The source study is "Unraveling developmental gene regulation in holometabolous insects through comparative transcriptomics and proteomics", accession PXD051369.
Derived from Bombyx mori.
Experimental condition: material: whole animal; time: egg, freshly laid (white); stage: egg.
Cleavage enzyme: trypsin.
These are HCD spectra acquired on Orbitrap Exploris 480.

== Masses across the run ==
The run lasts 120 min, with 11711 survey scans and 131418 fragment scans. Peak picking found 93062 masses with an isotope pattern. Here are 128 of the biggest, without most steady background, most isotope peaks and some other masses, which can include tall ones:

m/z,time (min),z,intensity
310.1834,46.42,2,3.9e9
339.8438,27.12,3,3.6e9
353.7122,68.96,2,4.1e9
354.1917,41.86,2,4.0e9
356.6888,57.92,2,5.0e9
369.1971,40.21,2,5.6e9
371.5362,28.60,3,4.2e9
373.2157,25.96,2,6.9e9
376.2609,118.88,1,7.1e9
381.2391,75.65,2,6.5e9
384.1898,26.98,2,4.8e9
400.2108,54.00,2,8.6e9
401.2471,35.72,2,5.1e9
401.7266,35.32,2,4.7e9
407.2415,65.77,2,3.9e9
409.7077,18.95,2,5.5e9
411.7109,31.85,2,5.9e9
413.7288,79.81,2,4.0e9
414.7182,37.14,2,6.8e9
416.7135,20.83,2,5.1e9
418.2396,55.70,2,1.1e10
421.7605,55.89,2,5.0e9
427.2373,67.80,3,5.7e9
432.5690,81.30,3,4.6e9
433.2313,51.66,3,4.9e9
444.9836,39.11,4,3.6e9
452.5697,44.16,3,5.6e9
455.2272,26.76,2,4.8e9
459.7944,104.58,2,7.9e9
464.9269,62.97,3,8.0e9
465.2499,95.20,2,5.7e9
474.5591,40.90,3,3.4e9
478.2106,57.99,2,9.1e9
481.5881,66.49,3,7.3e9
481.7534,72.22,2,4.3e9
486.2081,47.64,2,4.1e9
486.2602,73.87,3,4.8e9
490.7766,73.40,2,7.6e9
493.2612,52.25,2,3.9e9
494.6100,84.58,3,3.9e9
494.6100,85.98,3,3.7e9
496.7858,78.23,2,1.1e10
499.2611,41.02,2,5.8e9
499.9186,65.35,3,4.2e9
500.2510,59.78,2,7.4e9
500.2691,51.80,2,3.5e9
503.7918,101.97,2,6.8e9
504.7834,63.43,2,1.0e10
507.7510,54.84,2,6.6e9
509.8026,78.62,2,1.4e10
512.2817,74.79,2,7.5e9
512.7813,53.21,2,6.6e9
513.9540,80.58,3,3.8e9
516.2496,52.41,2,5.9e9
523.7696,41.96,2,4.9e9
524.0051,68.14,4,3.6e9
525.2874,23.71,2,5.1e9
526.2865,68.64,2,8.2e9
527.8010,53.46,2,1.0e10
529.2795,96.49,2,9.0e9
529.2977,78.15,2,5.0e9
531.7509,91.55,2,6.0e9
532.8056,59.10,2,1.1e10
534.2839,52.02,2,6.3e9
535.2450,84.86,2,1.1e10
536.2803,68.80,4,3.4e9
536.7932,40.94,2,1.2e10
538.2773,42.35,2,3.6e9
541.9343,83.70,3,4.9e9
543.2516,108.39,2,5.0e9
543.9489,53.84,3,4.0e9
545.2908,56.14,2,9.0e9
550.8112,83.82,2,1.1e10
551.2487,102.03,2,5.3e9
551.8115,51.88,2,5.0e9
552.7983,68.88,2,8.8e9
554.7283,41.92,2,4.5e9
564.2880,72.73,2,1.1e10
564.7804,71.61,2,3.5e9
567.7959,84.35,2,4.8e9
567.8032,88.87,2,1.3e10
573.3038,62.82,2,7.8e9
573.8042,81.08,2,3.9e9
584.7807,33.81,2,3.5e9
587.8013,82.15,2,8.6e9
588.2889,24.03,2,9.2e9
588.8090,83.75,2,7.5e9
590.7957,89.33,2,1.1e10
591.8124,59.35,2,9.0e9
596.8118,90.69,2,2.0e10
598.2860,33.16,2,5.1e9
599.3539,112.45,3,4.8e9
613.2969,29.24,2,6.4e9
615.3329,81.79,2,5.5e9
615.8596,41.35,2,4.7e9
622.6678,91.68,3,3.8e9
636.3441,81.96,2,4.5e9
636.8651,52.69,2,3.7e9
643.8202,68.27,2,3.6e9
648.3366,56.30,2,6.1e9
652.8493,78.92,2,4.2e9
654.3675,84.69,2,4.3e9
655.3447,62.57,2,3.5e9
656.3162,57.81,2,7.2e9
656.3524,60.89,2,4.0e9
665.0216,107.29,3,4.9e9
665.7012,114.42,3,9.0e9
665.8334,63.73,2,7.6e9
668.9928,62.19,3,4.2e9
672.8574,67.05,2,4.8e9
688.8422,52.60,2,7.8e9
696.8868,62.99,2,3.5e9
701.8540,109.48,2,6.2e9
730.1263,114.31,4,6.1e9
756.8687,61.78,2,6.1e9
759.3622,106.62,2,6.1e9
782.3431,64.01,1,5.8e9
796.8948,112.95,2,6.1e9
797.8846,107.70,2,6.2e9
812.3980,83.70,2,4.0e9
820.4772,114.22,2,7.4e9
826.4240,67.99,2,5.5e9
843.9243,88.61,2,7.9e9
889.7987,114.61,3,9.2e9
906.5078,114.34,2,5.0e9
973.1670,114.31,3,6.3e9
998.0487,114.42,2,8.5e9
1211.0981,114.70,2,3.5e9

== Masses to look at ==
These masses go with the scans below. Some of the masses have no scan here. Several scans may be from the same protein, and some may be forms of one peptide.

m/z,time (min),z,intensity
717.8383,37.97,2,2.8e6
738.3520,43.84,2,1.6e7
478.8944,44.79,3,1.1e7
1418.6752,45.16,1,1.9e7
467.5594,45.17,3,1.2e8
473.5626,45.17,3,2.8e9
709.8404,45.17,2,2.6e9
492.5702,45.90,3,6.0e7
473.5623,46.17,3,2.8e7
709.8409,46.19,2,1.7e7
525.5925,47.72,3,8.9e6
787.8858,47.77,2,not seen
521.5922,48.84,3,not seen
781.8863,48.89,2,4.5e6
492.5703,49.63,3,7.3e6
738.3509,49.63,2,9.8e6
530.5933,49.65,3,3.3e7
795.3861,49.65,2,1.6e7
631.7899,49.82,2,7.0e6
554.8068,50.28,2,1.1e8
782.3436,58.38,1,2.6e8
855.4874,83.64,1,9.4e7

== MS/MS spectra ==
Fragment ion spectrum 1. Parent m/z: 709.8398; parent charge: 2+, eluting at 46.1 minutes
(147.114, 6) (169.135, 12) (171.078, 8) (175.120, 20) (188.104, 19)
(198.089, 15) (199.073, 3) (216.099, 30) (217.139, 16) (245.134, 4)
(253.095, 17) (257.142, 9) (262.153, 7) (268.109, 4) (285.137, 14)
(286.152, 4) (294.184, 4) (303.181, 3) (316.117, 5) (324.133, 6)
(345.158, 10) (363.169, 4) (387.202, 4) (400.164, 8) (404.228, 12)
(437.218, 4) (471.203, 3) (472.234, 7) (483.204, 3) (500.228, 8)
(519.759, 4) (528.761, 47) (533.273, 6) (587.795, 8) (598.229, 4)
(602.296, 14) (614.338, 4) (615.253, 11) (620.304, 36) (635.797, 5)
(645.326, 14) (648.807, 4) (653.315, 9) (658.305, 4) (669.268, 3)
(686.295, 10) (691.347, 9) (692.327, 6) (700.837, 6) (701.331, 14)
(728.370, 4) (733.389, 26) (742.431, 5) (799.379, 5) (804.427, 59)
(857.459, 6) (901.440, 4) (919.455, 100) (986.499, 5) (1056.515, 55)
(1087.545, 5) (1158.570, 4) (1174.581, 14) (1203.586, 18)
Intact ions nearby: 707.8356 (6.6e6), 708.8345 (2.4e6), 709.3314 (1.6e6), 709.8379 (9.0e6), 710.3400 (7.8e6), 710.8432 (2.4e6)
Assigned peaks: 175.12 (y1); 188.10 (a2); 198.09 (b2-H2O); 199.07 (b2-NH3); 216.10 (b2); 253.10 (int. HD); 257.14 (int. FH-CO); 285.14 (int. FH); 286.15 (y2-NH3); 303.18 (y2); 324.13 (int. HDA); 345.16 (b3-H2O); 363.17 (b3); 387.20 (y3-NH3); 400.16 (int. FHD); 404.23 (y3); 437.22 (int. HDAI); 471.20 (int. FHDA); 472.23 (a4); 483.20 (b4-NH3); 500.23 (b4); 519.76 (y9-H2O++); 528.76 (y9++); 533.27 (y4); 598.23 (b5-NH3); 602.30 (y10++); 615.25 (b5); 620.30 (y5); 669.27 (b6-NH3); 686.30 (b6); 700.84 (precursor-H2O++); 701.33 (precursor-NH3++); 733.39 (y6); 799.38 (b7); 804.43 (y7); 901.44 (y8-H2O); 919.46 (y8); 1056.52 (y9); 1203.59 (y10)
Proposed peptide: NTFHDAISETQR
Conf.: 0.99
From: Egg-specific protein (693022, Q17219)

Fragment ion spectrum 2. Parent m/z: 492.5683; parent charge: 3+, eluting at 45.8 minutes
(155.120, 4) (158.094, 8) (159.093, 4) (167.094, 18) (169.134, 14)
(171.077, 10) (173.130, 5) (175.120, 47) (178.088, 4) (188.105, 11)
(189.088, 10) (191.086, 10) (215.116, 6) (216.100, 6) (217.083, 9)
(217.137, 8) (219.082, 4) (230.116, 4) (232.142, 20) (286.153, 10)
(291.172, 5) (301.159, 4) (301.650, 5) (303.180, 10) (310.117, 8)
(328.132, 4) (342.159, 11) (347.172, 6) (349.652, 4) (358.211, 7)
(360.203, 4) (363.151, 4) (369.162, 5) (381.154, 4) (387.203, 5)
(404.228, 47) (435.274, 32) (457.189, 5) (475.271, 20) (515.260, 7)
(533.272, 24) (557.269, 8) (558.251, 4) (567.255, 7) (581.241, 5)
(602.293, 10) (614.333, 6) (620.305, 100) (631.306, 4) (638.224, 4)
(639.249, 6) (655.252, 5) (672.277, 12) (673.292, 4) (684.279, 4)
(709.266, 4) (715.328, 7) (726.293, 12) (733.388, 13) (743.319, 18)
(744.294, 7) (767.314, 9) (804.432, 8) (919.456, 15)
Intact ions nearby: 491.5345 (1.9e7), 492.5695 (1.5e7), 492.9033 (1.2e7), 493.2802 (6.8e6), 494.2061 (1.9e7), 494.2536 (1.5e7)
Compared with scan 1, this peptide measures about 57.02 Da heavier. Recurring here: that scan's y1, y2, y3, y4, y5, y6, y7 and y8. Shifted by that mass, divided by the ion's charge: that scan's b5 to 672.28, b6 to 743.32, y9++ to 557.27.
Assigned peaks: 158.09 (y1-NH3); 175.12 (y1); 188.11 (a2); 189.09 (int. SE-CO); 216.10 (b2); 217.08 (int. SE); 230.12 (int. TQ); 286.15 (y2-NH3); 301.65 (y5-H2O++); 303.18 (y2); 310.12 (int. H(+57.02)D); 328.13 (b5-NH3++); 342.16 (int. FH(+57.02)); 381.15 (int. H(+57.02)DA); 387.20 (y3-NH3); 404.23 (y3); 457.19 (int. FH(+57.02)D); 515.26 (y4-H2O); 533.27 (y4); 557.27 (y9++); 602.29 (y5-H2O); 620.31 (y5); 655.25 (b5-NH3); 672.28 (b5); 726.29 (b6-NH3); 733.39 (y6); 743.32 (b6); 804.43 (y7); 919.46 (y8)
Proposed peptide: NTFH(+57.02)DAISETQR
Conf.: 0.75
From: Egg-specific protein (693022, Q17219), if the peptide is right

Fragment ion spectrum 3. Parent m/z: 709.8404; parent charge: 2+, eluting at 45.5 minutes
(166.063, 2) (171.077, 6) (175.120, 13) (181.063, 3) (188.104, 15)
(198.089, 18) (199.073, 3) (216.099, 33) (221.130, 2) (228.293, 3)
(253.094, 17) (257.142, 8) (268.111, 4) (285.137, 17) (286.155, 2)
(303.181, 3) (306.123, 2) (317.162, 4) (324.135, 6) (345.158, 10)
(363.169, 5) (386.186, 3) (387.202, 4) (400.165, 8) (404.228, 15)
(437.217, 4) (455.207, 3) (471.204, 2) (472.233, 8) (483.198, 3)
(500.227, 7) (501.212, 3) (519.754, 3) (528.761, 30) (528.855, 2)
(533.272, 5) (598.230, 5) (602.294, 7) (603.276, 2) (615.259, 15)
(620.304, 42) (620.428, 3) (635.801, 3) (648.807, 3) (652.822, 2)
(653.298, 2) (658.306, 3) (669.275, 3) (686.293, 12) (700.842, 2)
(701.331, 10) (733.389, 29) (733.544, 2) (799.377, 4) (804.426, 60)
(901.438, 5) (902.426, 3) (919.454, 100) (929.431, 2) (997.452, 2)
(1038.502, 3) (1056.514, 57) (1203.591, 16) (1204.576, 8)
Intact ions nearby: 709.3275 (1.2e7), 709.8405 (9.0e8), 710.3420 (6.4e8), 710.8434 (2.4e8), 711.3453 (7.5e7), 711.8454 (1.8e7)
The same precursor as scan 1. Recurring here: scan 1's y5, y6, y7, y8, y9, y9++, y10 and y10++.
Assigned peaks: 175.12 (y1); 188.10 (a2); 198.09 (b2-H2O); 199.07 (b2-NH3); 216.10 (b2); 253.09 (int. HD); 257.14 (int. FH-CO); 285.14 (int. FH); 286.16 (y2-NH3); 303.18 (y2); 324.14 (int. HDA); 345.16 (b3-H2O); 363.17 (b3); 386.19 (int. TFH); 387.20 (y3-NH3); 400.17 (int. FHD); 404.23 (y3); 437.22 (int. HDAI); 471.20 (int. FHDA); 472.23 (a4); 483.20 (b4-NH3); 500.23 (b4); 501.21 (int. TFHD); 519.75 (y9-H2O++); 528.76 (y9++); 533.27 (y4); 598.23 (b5-NH3); 602.29 (y10++); 603.28 (y5-NH3); 615.26 (b5); 620.30 (y5); 652.82 (y11++); 686.29 (b6); 700.84 (precursor-H2O++); 701.33 (precursor-NH3++); 733.39 (y6); 799.38 (b7); 804.43 (y7); 901.44 (y8-H2O); 902.43 (y8-NH3); 919.45 (y8); 997.45 (b9-H2O); 1038.50 (y9-H2O); 1056.51 (y9); 1203.59 (y10)
Proposed peptide: NTFHDAISETQR
Conf.: 0.99
From: Egg-specific protein (693022, Q17219)

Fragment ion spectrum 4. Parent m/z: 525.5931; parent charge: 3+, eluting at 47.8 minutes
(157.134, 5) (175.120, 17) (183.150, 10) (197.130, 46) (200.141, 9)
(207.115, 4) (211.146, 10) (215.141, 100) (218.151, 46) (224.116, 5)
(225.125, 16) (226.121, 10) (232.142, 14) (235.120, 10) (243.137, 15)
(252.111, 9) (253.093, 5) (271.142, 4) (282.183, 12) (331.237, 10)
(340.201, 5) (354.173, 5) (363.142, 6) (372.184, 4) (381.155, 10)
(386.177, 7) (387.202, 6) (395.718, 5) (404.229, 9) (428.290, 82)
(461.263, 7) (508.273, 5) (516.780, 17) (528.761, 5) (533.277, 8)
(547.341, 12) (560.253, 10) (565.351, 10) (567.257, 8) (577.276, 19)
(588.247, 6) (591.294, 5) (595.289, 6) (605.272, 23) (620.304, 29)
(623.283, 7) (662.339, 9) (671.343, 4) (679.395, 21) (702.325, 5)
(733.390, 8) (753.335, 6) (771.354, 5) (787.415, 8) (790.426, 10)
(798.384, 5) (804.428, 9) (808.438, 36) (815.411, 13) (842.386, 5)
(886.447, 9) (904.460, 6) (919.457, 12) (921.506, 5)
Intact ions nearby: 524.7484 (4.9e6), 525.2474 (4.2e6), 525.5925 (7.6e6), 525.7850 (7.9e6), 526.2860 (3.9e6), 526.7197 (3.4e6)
Relative to scan 3, the neutral mass is about 156.09 Da heavier. The peaks in common include that scan's y1, y3, y4, y5, y6, y7, y8 and y9++. Shifted by that mass: that scan's b5 to 771.35 (b6 here), b6 to 842.39 (b7 here).
Assigned peaks: 175.12 (y1); 271.14 (b2); 386.18 (b6++); 387.20 (y3-NH3); 404.23 (y3); 528.76 (y9++); 533.28 (y4); 577.28 (b10-H2O++); 620.30 (y5); 733.39 (y6); 753.34 (b6-H2O); 771.35 (b6); 804.43 (y7); 842.39 (b7); 919.46 (y8)
Proposed peptide: K(+27.99)NTFHDAISETQR
Conf.: 0.75
Lower-ranked matches: KNT(+27.99)FHDAISETQR - 0.10
Localization is not certain.
From: Egg-specific protein (693022, Q17219)

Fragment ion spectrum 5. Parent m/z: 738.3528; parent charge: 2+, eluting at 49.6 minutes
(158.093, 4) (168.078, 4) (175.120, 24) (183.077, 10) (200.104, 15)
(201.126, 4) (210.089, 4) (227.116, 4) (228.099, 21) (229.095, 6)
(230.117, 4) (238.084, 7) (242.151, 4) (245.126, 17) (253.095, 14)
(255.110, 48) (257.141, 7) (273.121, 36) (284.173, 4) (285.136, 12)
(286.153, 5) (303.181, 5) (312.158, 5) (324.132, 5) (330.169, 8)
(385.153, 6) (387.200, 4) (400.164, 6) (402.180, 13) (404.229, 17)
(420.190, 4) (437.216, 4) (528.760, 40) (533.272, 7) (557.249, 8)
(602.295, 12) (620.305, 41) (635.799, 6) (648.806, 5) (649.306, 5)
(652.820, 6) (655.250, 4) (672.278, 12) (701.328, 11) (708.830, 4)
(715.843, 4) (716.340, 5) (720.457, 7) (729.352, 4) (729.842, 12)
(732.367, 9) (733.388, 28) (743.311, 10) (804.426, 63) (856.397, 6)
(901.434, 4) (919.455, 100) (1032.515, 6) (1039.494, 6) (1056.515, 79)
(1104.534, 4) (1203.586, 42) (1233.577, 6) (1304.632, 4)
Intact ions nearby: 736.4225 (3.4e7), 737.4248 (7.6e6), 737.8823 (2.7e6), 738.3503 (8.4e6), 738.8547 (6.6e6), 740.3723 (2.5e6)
Relative to scan 3, this peptide measures about 57.02 Da heavier. The peaks in common include scan 3's y6, y7, y8, y9, y9++, y10, y10++ and y11++. Moved by the same mass: that scan's b2 to 273.12, b3 to 420.19, b4 to 557.25, b5 to 672.28, b6 to 743.31.
Assigned peaks: 158.09 (y1-NH3); 175.12 (y1); 201.13 (int. IS); 230.12 (int. TQ); 245.13 (a2); 253.10 (int. HD); 255.11 (b2-H2O); 257.14 (int. FH-CO); 273.12 (b2); 285.14 (int. FH); 286.15 (y2-NH3); 303.18 (y2); 312.16 (int. ISE-H2O); 324.13 (int. HDA); 330.17 (int. ISE); 387.20 (y3-NH3); 400.16 (int. FHD); 402.18 (b3-H2O); 404.23 (y3); 420.19 (b3); 437.22 (int. HDAI); 528.76 (y9++); 533.27 (y4); 557.25 (b4); 602.30 (y10++); 620.31 (y5); 652.82 (y11++); 655.25 (b5-NH3); 672.28 (b5); 729.35 (precursor-H2O++); 729.84 (precursor-NH3++); 733.39 (y6); 743.31 (b6); 804.43 (y7); 856.40 (b7); 919.46 (y8); 1039.49 (y9-NH3); 1056.52 (y9); 1203.59 (y10); 1304.63 (y11)
Proposed peptide: (+57.02)-NTFHDAISETQR
Conf.: 0.90
From: Egg-specific protein (693022, Q17219)

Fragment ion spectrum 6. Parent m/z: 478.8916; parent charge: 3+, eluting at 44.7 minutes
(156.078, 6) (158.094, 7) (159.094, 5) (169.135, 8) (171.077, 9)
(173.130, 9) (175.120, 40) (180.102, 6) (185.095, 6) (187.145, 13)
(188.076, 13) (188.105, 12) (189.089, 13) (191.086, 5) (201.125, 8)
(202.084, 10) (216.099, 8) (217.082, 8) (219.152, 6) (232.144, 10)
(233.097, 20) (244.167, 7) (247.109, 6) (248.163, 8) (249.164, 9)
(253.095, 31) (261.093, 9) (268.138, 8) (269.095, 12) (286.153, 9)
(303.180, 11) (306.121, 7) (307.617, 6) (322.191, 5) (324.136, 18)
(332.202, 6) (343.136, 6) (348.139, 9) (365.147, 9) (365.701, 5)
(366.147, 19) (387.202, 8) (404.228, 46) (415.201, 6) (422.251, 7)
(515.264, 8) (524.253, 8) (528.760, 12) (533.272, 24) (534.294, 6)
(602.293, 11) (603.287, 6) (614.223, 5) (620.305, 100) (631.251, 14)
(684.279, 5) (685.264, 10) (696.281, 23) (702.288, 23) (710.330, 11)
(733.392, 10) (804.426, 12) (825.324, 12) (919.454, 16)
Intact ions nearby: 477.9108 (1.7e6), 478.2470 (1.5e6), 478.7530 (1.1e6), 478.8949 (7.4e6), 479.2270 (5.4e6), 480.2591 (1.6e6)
Assigned peaks: 158.09 (y1-NH3); 173.13 (int. IS-CO); 175.12 (y1); 188.11 (a2); 189.09 (int. SE-CO); 201.13 (int. IS); 216.10 (b2); 217.08 (int. SE); 286.15 (y2-NH3); 303.18 (y2); 307.62 (b5-NH3++); 343.14 (b6-NH3++); 387.20 (y3-NH3); 404.23 (y3); 515.26 (y4-H2O); 533.27 (y4); 602.29 (y5-H2O); 614.22 (b5-NH3); 620.31 (y5); 631.25 (b5); 684.28 (b6-H2O); 685.26 (b6-NH3); 702.29 (b6); 733.39 (y6); 804.43 (y7); 919.45 (y8)
Proposed peptide: NTFH(+15.99)DAISETQR
Conf.: 0.30
From: Egg-specific protein (693022, Q17219), if the peptide is right

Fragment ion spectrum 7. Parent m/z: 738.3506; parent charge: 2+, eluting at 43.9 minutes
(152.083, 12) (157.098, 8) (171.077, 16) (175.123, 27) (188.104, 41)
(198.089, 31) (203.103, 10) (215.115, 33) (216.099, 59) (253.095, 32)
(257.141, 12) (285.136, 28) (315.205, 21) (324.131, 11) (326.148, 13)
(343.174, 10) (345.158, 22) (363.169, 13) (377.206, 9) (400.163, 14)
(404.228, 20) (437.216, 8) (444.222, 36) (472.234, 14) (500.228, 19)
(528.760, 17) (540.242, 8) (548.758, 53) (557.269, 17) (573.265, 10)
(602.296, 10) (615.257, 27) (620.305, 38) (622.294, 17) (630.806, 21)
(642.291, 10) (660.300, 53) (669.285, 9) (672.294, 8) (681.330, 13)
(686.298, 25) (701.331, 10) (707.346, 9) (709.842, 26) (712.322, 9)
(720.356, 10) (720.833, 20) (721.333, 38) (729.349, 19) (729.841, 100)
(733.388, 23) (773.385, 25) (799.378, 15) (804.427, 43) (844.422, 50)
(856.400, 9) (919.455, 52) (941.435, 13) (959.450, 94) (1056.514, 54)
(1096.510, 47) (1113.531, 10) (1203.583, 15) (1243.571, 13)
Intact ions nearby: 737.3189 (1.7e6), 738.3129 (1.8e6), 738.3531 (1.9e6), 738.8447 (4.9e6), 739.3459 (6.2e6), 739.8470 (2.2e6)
The same precursor as scan 5, but 6 min earlier. A modification may sit on another residue here, which would move the fragments between the two sites. Shared peaks include that scan's b7, y1, y3, y5, y6, y7 and y8.
Assigned peaks: 175.12 (y1); 188.10 (a2); 198.09 (b2-H2O); 216.10 (b2); 345.16 (b3-H2O); 363.17 (b3); 404.23 (y3); 548.76 (y9-NH3++); 557.27 (y9++); 602.30 (y5-H2O); 620.31 (y5); 622.29 (y10-NH3++); 630.81 (y10++); 642.29 (b11-H2O++); 681.33 (y11++); 729.35 (precursor-H2O++); 729.84 (precursor-NH3++); 733.39 (y6); 804.43 (y7); 856.40 (b7); 919.46 (y8); 1096.51 (y9-NH3); 1113.53 (y9); 1243.57 (y10-NH3)
Proposed peptide: NTFH(+57.02)DAISETQR
Conf.: 0.70
From: Egg-specific protein (693022, Q17219), if the peptide is right

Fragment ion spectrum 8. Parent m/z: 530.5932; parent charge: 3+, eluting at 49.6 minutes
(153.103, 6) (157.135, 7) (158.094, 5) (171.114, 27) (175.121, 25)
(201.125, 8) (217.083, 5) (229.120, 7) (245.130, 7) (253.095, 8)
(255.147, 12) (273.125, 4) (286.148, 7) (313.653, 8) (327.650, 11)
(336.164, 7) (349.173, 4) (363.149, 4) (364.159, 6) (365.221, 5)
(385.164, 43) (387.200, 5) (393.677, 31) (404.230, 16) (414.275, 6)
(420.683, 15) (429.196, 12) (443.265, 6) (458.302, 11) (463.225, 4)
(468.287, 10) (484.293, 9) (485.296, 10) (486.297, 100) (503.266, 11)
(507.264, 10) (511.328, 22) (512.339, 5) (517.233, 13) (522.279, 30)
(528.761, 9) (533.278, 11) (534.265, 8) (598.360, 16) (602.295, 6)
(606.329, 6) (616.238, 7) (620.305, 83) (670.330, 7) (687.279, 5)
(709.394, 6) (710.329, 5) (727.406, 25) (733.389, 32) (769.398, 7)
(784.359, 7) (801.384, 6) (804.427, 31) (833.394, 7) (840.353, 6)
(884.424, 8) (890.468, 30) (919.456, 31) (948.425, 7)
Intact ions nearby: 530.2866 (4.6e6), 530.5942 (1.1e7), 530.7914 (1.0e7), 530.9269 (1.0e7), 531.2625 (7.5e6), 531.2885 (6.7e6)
Compared with scan 5, this peptide measures about 114.07 Da heavier. Recurring here: that scan's y3, y4, y5, y6, y7, y8, y9++ and y10++. Moved by the same mass: that scan's b3 to 534.27 (b4 here).
Assigned peaks: 158.09 (y1-NH3); 175.12 (y1); 201.13 (int. IS); 217.08 (int. SE); 253.10 (int. HD); 286.15 (b2); 327.65 (b5-NH3++); 336.16 (b5++); 385.16 (b6-NH3++); 387.20 (b3); 393.68 (b6++); 404.23 (y3); 420.68 (b7-NH3++); 429.20 (b7++); 517.23 (b4-NH3); 528.76 (y9++); 533.28 (y4); 534.27 (b4); 602.30 (y10++); 620.31 (y5); 733.39 (y6); 804.43 (y7); 840.35 (b7-NH3); 919.46 (y8)
Proposed peptide: (+43.01)-KNTFHDAISETQR
Conf.: 0.80
From: Egg-specific protein (693022, Q17219), if the peptide is right

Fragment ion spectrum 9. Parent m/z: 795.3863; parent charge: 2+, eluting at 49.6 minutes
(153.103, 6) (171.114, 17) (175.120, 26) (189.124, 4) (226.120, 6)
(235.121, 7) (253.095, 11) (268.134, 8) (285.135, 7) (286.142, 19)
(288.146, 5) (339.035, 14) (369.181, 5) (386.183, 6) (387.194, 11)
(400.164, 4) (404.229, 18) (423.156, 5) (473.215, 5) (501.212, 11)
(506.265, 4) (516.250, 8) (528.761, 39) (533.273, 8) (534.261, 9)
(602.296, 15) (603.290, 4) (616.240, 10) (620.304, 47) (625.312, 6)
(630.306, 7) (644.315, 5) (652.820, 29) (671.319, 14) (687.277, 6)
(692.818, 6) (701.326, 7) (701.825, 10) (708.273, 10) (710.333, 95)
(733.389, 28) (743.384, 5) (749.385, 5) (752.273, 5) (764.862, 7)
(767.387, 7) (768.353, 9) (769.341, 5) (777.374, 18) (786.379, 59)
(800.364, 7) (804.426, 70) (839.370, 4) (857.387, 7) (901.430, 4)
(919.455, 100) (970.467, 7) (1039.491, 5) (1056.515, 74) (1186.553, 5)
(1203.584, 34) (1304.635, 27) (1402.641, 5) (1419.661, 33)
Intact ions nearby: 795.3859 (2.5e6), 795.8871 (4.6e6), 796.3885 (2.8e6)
Relative to scan 5, the neutral mass is about 114.07 Da heavier. Shared peaks include scan 5's y7, y8, y9, y9++, y10, y10++, y11 and y11++.
Assigned peaks: 175.12 (y1); 253.10 (int. HD); 285.14 (int. FH); 386.18 (int. TFH); 400.16 (int. FHD); 404.23 (y3); 501.21 (int. TFHD); 528.76 (y9++); 533.27 (y4); 602.30 (y10++); 620.30 (y5); 652.82 (y11++); 701.33 (y12-NH3++); 701.83 (y12-NH3++ isotope); 733.39 (y6); 768.35 (b6-H2O); 804.43 (y7); 919.46 (y8); 1056.52 (y9); 1186.55 (b10); 1203.58 (y10); 1304.64 (y11)
Proposed peptide: (+43.01)-KNTFHDAISETQR
Conf.: 0.80
From: Egg-specific protein (693022, Q17219), if the peptide is right

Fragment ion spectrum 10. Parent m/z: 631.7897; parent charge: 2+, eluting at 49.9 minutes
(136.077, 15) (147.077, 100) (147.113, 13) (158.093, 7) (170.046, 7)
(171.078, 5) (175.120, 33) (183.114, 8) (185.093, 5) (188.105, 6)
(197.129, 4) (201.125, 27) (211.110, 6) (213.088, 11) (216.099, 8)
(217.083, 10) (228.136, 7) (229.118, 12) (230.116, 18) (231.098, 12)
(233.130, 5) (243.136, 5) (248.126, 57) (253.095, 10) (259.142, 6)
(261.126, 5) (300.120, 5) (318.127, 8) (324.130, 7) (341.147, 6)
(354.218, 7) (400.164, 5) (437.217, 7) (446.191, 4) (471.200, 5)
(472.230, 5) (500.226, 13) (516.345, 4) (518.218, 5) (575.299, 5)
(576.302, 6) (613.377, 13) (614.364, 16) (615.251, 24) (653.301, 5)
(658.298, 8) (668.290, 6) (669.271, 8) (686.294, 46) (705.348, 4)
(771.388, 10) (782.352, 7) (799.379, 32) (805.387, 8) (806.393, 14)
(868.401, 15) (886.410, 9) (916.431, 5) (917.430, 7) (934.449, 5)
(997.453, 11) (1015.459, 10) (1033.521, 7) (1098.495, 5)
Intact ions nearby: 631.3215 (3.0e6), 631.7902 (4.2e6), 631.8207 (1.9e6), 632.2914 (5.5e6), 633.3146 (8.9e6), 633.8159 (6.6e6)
Compared with scan 1, the neutral mass is about 156.10 Da lighter. The peaks in common include that scan's b2, b4, b5, b6 and b7. Shifted by that mass: that scan's y2 to 147.08 (y1 here), y3 to 248.13 (y2 here).
Assigned peaks: 147.08 (y1); 183.11 (int. IS-H2O); 188.11 (a2); 201.13 (int. IS); 216.10 (b2); 217.08 (int. SE); 230.12 (y2-H2O); 231.10 (y2-NH3); 248.13 (y2); 253.10 (int. HD); 324.13 (int. HDA); 400.16 (int. FHD); 437.22 (int. HDAI); 446.19 (y4-H2O); 471.20 (int. FHDA); 472.23 (a4); 500.23 (b4); 615.25 (b5); 658.30 (a6); 668.29 (b6-H2O); 669.27 (b6-NH3); 686.29 (b6); 771.39 (a7); 782.35 (b7-NH3); 799.38 (b7); 868.40 (b8-H2O); 886.41 (b8); 997.45 (b9-H2O); 1015.46 (b9); 1098.50 (b10-H2O)
Proposed peptide: NTFHDAISETQ
Conf.: 0.99
From: Egg-specific protein (693022, Q17219)

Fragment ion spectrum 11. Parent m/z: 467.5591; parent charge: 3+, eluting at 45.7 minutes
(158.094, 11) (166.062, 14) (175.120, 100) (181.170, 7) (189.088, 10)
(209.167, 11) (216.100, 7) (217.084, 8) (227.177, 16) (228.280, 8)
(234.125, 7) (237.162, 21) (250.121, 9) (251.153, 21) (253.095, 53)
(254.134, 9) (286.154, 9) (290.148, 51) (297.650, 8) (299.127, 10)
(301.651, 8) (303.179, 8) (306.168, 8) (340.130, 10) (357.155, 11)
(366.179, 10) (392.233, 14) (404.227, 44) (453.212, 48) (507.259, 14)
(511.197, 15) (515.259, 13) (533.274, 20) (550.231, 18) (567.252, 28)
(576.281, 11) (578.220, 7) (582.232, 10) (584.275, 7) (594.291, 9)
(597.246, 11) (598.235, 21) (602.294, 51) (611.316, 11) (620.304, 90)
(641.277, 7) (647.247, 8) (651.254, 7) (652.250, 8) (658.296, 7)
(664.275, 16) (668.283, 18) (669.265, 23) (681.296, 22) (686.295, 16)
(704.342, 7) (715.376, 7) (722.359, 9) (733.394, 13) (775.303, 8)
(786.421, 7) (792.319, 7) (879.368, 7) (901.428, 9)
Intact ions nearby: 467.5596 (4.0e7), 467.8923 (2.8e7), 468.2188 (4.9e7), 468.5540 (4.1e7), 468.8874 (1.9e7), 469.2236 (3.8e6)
Assigned peaks: 158.09 (y1-NH3); 175.12 (y1); 189.09 (int. SE-CO); 216.10 (b2); 217.08 (int. SE); 286.15 (y2-NH3); 299.13 (b5++); 301.65 (y5-H2O++); 303.18 (y2); 404.23 (y3); 515.26 (y4-H2O); 533.27 (y4); 597.25 (b5); 602.29 (y5-H2O); 620.30 (y5); 651.25 (b6-NH3); 668.28 (b6); 715.38 (y6-H2O); 733.39 (y6); 786.42 (y7-H2O)
Proposed peptide: NTFHD(-18.01)AISETQR
Conf.: 0.45
Lower-ranked matches: NTFHDAIS(-18.01)ETQR - 0.30; NT(-18.01)FHDAISETQR - 0.15
Localization is not certain.
From: Egg-specific protein (693022, Q17219)

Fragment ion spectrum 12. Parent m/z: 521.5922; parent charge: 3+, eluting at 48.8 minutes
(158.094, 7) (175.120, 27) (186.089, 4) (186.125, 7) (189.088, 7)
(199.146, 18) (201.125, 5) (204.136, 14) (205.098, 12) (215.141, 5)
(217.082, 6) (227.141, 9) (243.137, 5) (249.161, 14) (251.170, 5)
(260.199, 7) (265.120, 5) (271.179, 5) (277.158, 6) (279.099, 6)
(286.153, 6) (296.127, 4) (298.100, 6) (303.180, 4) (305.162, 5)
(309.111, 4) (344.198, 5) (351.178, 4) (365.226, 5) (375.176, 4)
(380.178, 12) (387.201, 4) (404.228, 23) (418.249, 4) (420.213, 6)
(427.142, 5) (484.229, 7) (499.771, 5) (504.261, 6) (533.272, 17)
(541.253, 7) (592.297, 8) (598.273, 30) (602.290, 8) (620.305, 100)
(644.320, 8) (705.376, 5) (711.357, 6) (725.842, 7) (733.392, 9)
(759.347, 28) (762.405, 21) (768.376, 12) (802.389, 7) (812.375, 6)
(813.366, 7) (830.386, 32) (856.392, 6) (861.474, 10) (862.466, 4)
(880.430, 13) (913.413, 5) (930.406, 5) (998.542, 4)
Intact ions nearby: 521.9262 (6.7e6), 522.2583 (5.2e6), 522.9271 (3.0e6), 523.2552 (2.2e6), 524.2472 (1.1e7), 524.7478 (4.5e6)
Relative to scan 5, this peptide measures about 87.06 Da heavier. The peaks in common include scan 5's y1, y2, y3, y4, y5 and y6. Shifted by that mass: scan 5's b4 to 644.32 (b5 here), b5 to 759.35 (b6 here), b6 to 830.39 (b7 here).
Assigned peaks: 158.09 (y1-NH3); 175.12 (y1); 189.09 (int. SE-CO); 201.13 (int. IS); 217.08 (int. SE); 286.15 (y2-NH3); 303.18 (y2); 344.20 (b3); 380.18 (b6++); 387.20 (y3-NH3); 404.23 (y3); 533.27 (y4); 602.29 (y5-H2O); 620.31 (y5); 644.32 (b5); 733.39 (y6); 759.35 (b6); 802.39 (a7); 812.38 (b7-H2O); 813.37 (b7-NH3); 830.39 (b7)
Proposed peptide: KNTFH(+15.99)DAISETQR
Conf.: 0.70
From: Egg-specific protein (693022, Q17219), if the peptide is right

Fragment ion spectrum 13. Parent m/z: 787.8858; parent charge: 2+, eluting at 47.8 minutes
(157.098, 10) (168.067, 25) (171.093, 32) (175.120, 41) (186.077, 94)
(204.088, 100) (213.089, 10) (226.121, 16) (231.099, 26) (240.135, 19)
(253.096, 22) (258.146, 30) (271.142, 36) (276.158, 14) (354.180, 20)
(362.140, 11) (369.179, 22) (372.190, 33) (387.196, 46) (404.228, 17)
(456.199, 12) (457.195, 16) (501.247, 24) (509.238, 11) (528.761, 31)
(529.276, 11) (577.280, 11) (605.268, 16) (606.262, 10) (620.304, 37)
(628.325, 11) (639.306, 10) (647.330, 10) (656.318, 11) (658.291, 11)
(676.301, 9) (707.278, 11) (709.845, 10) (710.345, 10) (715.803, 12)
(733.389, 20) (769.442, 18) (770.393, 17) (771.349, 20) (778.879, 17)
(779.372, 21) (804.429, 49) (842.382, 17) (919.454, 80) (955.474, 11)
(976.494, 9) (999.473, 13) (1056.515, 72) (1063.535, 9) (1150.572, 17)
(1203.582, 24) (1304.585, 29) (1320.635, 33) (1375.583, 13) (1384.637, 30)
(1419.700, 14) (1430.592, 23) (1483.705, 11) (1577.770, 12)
Against scan 5, this peptide measures about 99.07 Da heavier. Shared peaks include that scan's y3, y5, y6, y7, y8, y9, y9++ and y10. Shifted by that mass: that scan's b2 to 372.19 (b3 here), b4 to 656.32 (b5 here), b5 to 771.35 (b6 here), b6 to 842.38 (b7 here), b7 to 955.47 (b8 here).
Assigned peaks: 175.12 (y1); 213.09 (int. ET-H2O); 231.10 (int. ET); 253.10 (int. HD); 271.14 (b2); 354.18 (b3-H2O); 372.19 (b3); 404.23 (y3); 501.25 (b4-H2O); 528.76 (y9++); 620.30 (y5); 628.33 (a5); 656.32 (b5); 709.85 (y12++); 710.35 (y12++ isotope); 733.39 (y6); 771.35 (b6); 778.88 (precursor-H2O++); 779.37 (precursor-NH3++); 804.43 (y7); 842.38 (b7); 919.45 (y8); 955.47 (b8); 1056.52 (y9); 1203.58 (y10)
Proposed peptide: K(+27.99)NTFHDAISETQR
Conf.: 0.90
From: Egg-specific protein (693022, Q17219)

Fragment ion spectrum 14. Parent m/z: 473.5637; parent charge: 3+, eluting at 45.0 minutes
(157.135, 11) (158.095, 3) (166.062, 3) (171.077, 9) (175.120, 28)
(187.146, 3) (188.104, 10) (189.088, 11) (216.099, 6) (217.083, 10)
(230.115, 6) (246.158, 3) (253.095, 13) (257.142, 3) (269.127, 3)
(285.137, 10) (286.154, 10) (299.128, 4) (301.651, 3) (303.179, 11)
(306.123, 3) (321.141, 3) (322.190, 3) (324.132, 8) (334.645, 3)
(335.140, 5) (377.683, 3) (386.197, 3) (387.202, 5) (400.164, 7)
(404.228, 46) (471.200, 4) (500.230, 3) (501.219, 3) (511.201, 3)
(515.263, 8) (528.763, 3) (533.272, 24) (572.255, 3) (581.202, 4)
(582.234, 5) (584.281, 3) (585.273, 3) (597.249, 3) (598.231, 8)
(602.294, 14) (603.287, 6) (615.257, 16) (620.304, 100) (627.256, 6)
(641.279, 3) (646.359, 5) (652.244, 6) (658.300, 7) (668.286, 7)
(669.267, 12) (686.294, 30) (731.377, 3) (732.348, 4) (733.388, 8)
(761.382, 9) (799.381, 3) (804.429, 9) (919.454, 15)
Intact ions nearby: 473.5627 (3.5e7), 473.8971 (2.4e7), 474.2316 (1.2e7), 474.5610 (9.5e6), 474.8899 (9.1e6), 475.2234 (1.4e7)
The same neutral mass as scan 3, in a different charge state. The peaks in common include scan 3's y3, y4, y5, y6, y7, y8, y9++ and y10++.
Assigned peaks: 158.10 (y1-NH3); 175.12 (y1); 188.10 (a2); 189.09 (int. SE-CO); 216.10 (b2); 217.08 (int. SE); 230.12 (int. TQ); 253.10 (int. HD); 257.14 (int. FH-CO); 285.14 (int. FH); 286.15 (y2-NH3); 299.13 (b5-H2O++); 301.65 (y5-H2O++); 303.18 (y2); 324.13 (int. HDA); 334.65 (b6-H2O++); 335.14 (b6-NH3++); 387.20 (y3-NH3); 400.16 (int. FHD); 404.23 (y3); 471.20 (int. FHDA); 500.23 (b4); 515.26 (y4-H2O); 528.76 (y9++); 533.27 (y4); 597.25 (b5-H2O); 598.23 (b5-NH3); 602.29 (y10++); 615.26 (b5); 620.30 (y5); 658.30 (a6); 668.29 (b6-H2O); 669.27 (b6-NH3); 686.29 (b6); 733.39 (y6); 799.38 (b7); 804.43 (y7); 919.45 (y8)
Proposed peptide: NTFHDAISETQR
Conf.: 0.99
From: Egg-specific protein (693022, Q17219)

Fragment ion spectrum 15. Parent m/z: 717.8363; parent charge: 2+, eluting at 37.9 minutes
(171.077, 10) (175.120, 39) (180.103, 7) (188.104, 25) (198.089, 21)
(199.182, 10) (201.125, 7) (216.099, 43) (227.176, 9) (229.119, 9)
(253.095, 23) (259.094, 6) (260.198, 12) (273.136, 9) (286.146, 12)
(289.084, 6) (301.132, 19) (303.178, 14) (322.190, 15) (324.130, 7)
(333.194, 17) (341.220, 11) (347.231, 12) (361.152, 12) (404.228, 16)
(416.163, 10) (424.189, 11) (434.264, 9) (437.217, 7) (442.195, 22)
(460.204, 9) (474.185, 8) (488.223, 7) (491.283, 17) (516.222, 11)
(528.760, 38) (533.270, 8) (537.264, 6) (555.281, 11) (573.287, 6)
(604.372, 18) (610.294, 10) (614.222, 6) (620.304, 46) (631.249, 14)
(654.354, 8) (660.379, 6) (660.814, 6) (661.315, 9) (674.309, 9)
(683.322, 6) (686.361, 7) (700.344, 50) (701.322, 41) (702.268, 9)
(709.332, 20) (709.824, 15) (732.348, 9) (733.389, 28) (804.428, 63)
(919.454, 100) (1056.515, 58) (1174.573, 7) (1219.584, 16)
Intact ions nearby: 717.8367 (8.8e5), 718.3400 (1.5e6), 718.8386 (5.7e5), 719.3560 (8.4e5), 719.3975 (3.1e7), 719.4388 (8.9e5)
Assigned peaks: no ion series assigned
Proposed peptide: unknown

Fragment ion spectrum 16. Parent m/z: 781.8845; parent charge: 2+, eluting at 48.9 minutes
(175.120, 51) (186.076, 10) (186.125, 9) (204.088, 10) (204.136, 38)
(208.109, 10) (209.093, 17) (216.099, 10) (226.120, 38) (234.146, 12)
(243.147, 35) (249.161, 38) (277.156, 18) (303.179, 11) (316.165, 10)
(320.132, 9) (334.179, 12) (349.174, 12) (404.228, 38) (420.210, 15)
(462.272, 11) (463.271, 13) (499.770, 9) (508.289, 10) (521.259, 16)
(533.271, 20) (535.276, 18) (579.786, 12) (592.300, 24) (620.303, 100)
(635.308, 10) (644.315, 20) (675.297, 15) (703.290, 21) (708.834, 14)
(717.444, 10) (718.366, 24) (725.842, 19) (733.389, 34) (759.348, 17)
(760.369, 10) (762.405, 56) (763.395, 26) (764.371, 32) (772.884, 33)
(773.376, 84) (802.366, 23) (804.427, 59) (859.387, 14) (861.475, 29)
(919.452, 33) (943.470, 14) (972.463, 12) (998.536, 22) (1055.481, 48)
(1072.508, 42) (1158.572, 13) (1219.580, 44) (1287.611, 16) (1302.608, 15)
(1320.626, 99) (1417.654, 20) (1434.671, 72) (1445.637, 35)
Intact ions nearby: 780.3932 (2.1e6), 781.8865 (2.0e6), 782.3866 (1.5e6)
Against scan 13, this peptide measures about 12.00 Da lighter. Recurring here: that scan's y1, y3, y5, y6, y7 and y8. Shifted by that mass: that scan's b5 to 644.32, b6 to 759.35, b8 to 943.47.
Assigned peaks: 175.12 (y1); 216.10 (int. NT); 226.12 (b2-NH3); 243.15 (b2); 303.18 (y2); 404.23 (y3); 533.27 (y4); 620.30 (y5); 644.32 (b5); 708.83 (y12-H2O++); 733.39 (y6); 759.35 (b6); 772.88 (precursor-H2O++); 773.38 (precursor-NH3++); 804.43 (y7); 919.45 (y8); 943.47 (b8); 1055.48 (y9-NH3); 1072.51 (y9); 1219.58 (y10); 1302.61 (y11-H2O); 1320.63 (y11); 1417.65 (y12-NH3); 1434.67 (y12)
Proposed peptide: KNTFH(+15.99)DAISETQR
Conf.: 0.90
From: Egg-specific protein (693022, Q17219)

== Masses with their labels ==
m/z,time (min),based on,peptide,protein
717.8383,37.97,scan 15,unknown,-
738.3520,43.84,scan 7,NTFH(+57.02)DAISETQR (uncertain),"Egg-specific protein (Q17219), if the peptide is right"
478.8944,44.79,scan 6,NTFH(+15.99)DAISETQR (only a guess),"Egg-specific protein (Q17219), if the peptide is right"
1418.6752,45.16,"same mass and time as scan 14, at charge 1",NTFHDAISETQR,Egg-specific protein (Q17219)
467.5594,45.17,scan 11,NTFHD(-18.01)AISETQR (site uncertain),Egg-specific protein (Q17219)
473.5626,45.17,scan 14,NTFHDAISETQR,Egg-specific protein (Q17219)
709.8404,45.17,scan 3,NTFHDAISETQR,Egg-specific protein (Q17219)
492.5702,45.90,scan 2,NTFH(+57.02)DAISETQR (uncertain),"Egg-specific protein (Q17219), if the peptide is right"
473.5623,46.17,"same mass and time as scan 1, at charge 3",NTFHDAISETQR,Egg-specific protein (Q17219)
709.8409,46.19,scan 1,NTFHDAISETQR,Egg-specific protein (Q17219)
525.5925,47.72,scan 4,K(+27.99)NTFHDAISETQR (site uncertain),Egg-specific protein (Q17219)
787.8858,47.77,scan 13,K(+27.99)NTFHDAISETQR,Egg-specific protein (Q17219)
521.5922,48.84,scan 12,KNTFH(+15.99)DAISETQR (uncertain),"Egg-specific protein (Q17219), if the peptide is right"
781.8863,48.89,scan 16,KNTFH(+15.99)DAISETQR,Egg-specific protein (Q17219)
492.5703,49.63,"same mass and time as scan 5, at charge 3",(+57.02)-NTFHDAISETQR,Egg-specific protein (Q17219)
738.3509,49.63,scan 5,(+57.02)-NTFHDAISETQR,Egg-specific protein (Q17219)
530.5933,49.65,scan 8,(+43.01)-KNTFHDAISETQR (uncertain),"Egg-specific protein (Q17219), if the peptide is right"
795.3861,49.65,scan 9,(+43.01)-KNTFHDAISETQR (uncertain),"Egg-specific protein (Q17219), if the peptide is right"
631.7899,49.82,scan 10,NTFHDAISETQ,Egg-specific protein (Q17219)
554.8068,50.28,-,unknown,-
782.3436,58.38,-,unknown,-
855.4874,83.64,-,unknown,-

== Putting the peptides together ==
- Scans 1, 3, 4, 5, 10, 11, 13, 14 and 16: 3 peptides of Egg-specific protein (693022, Q17219). These scans cover residues 170-182 of its 559 residues. Scans 2, 6, 7, 8, 9 and 12 may belong here too.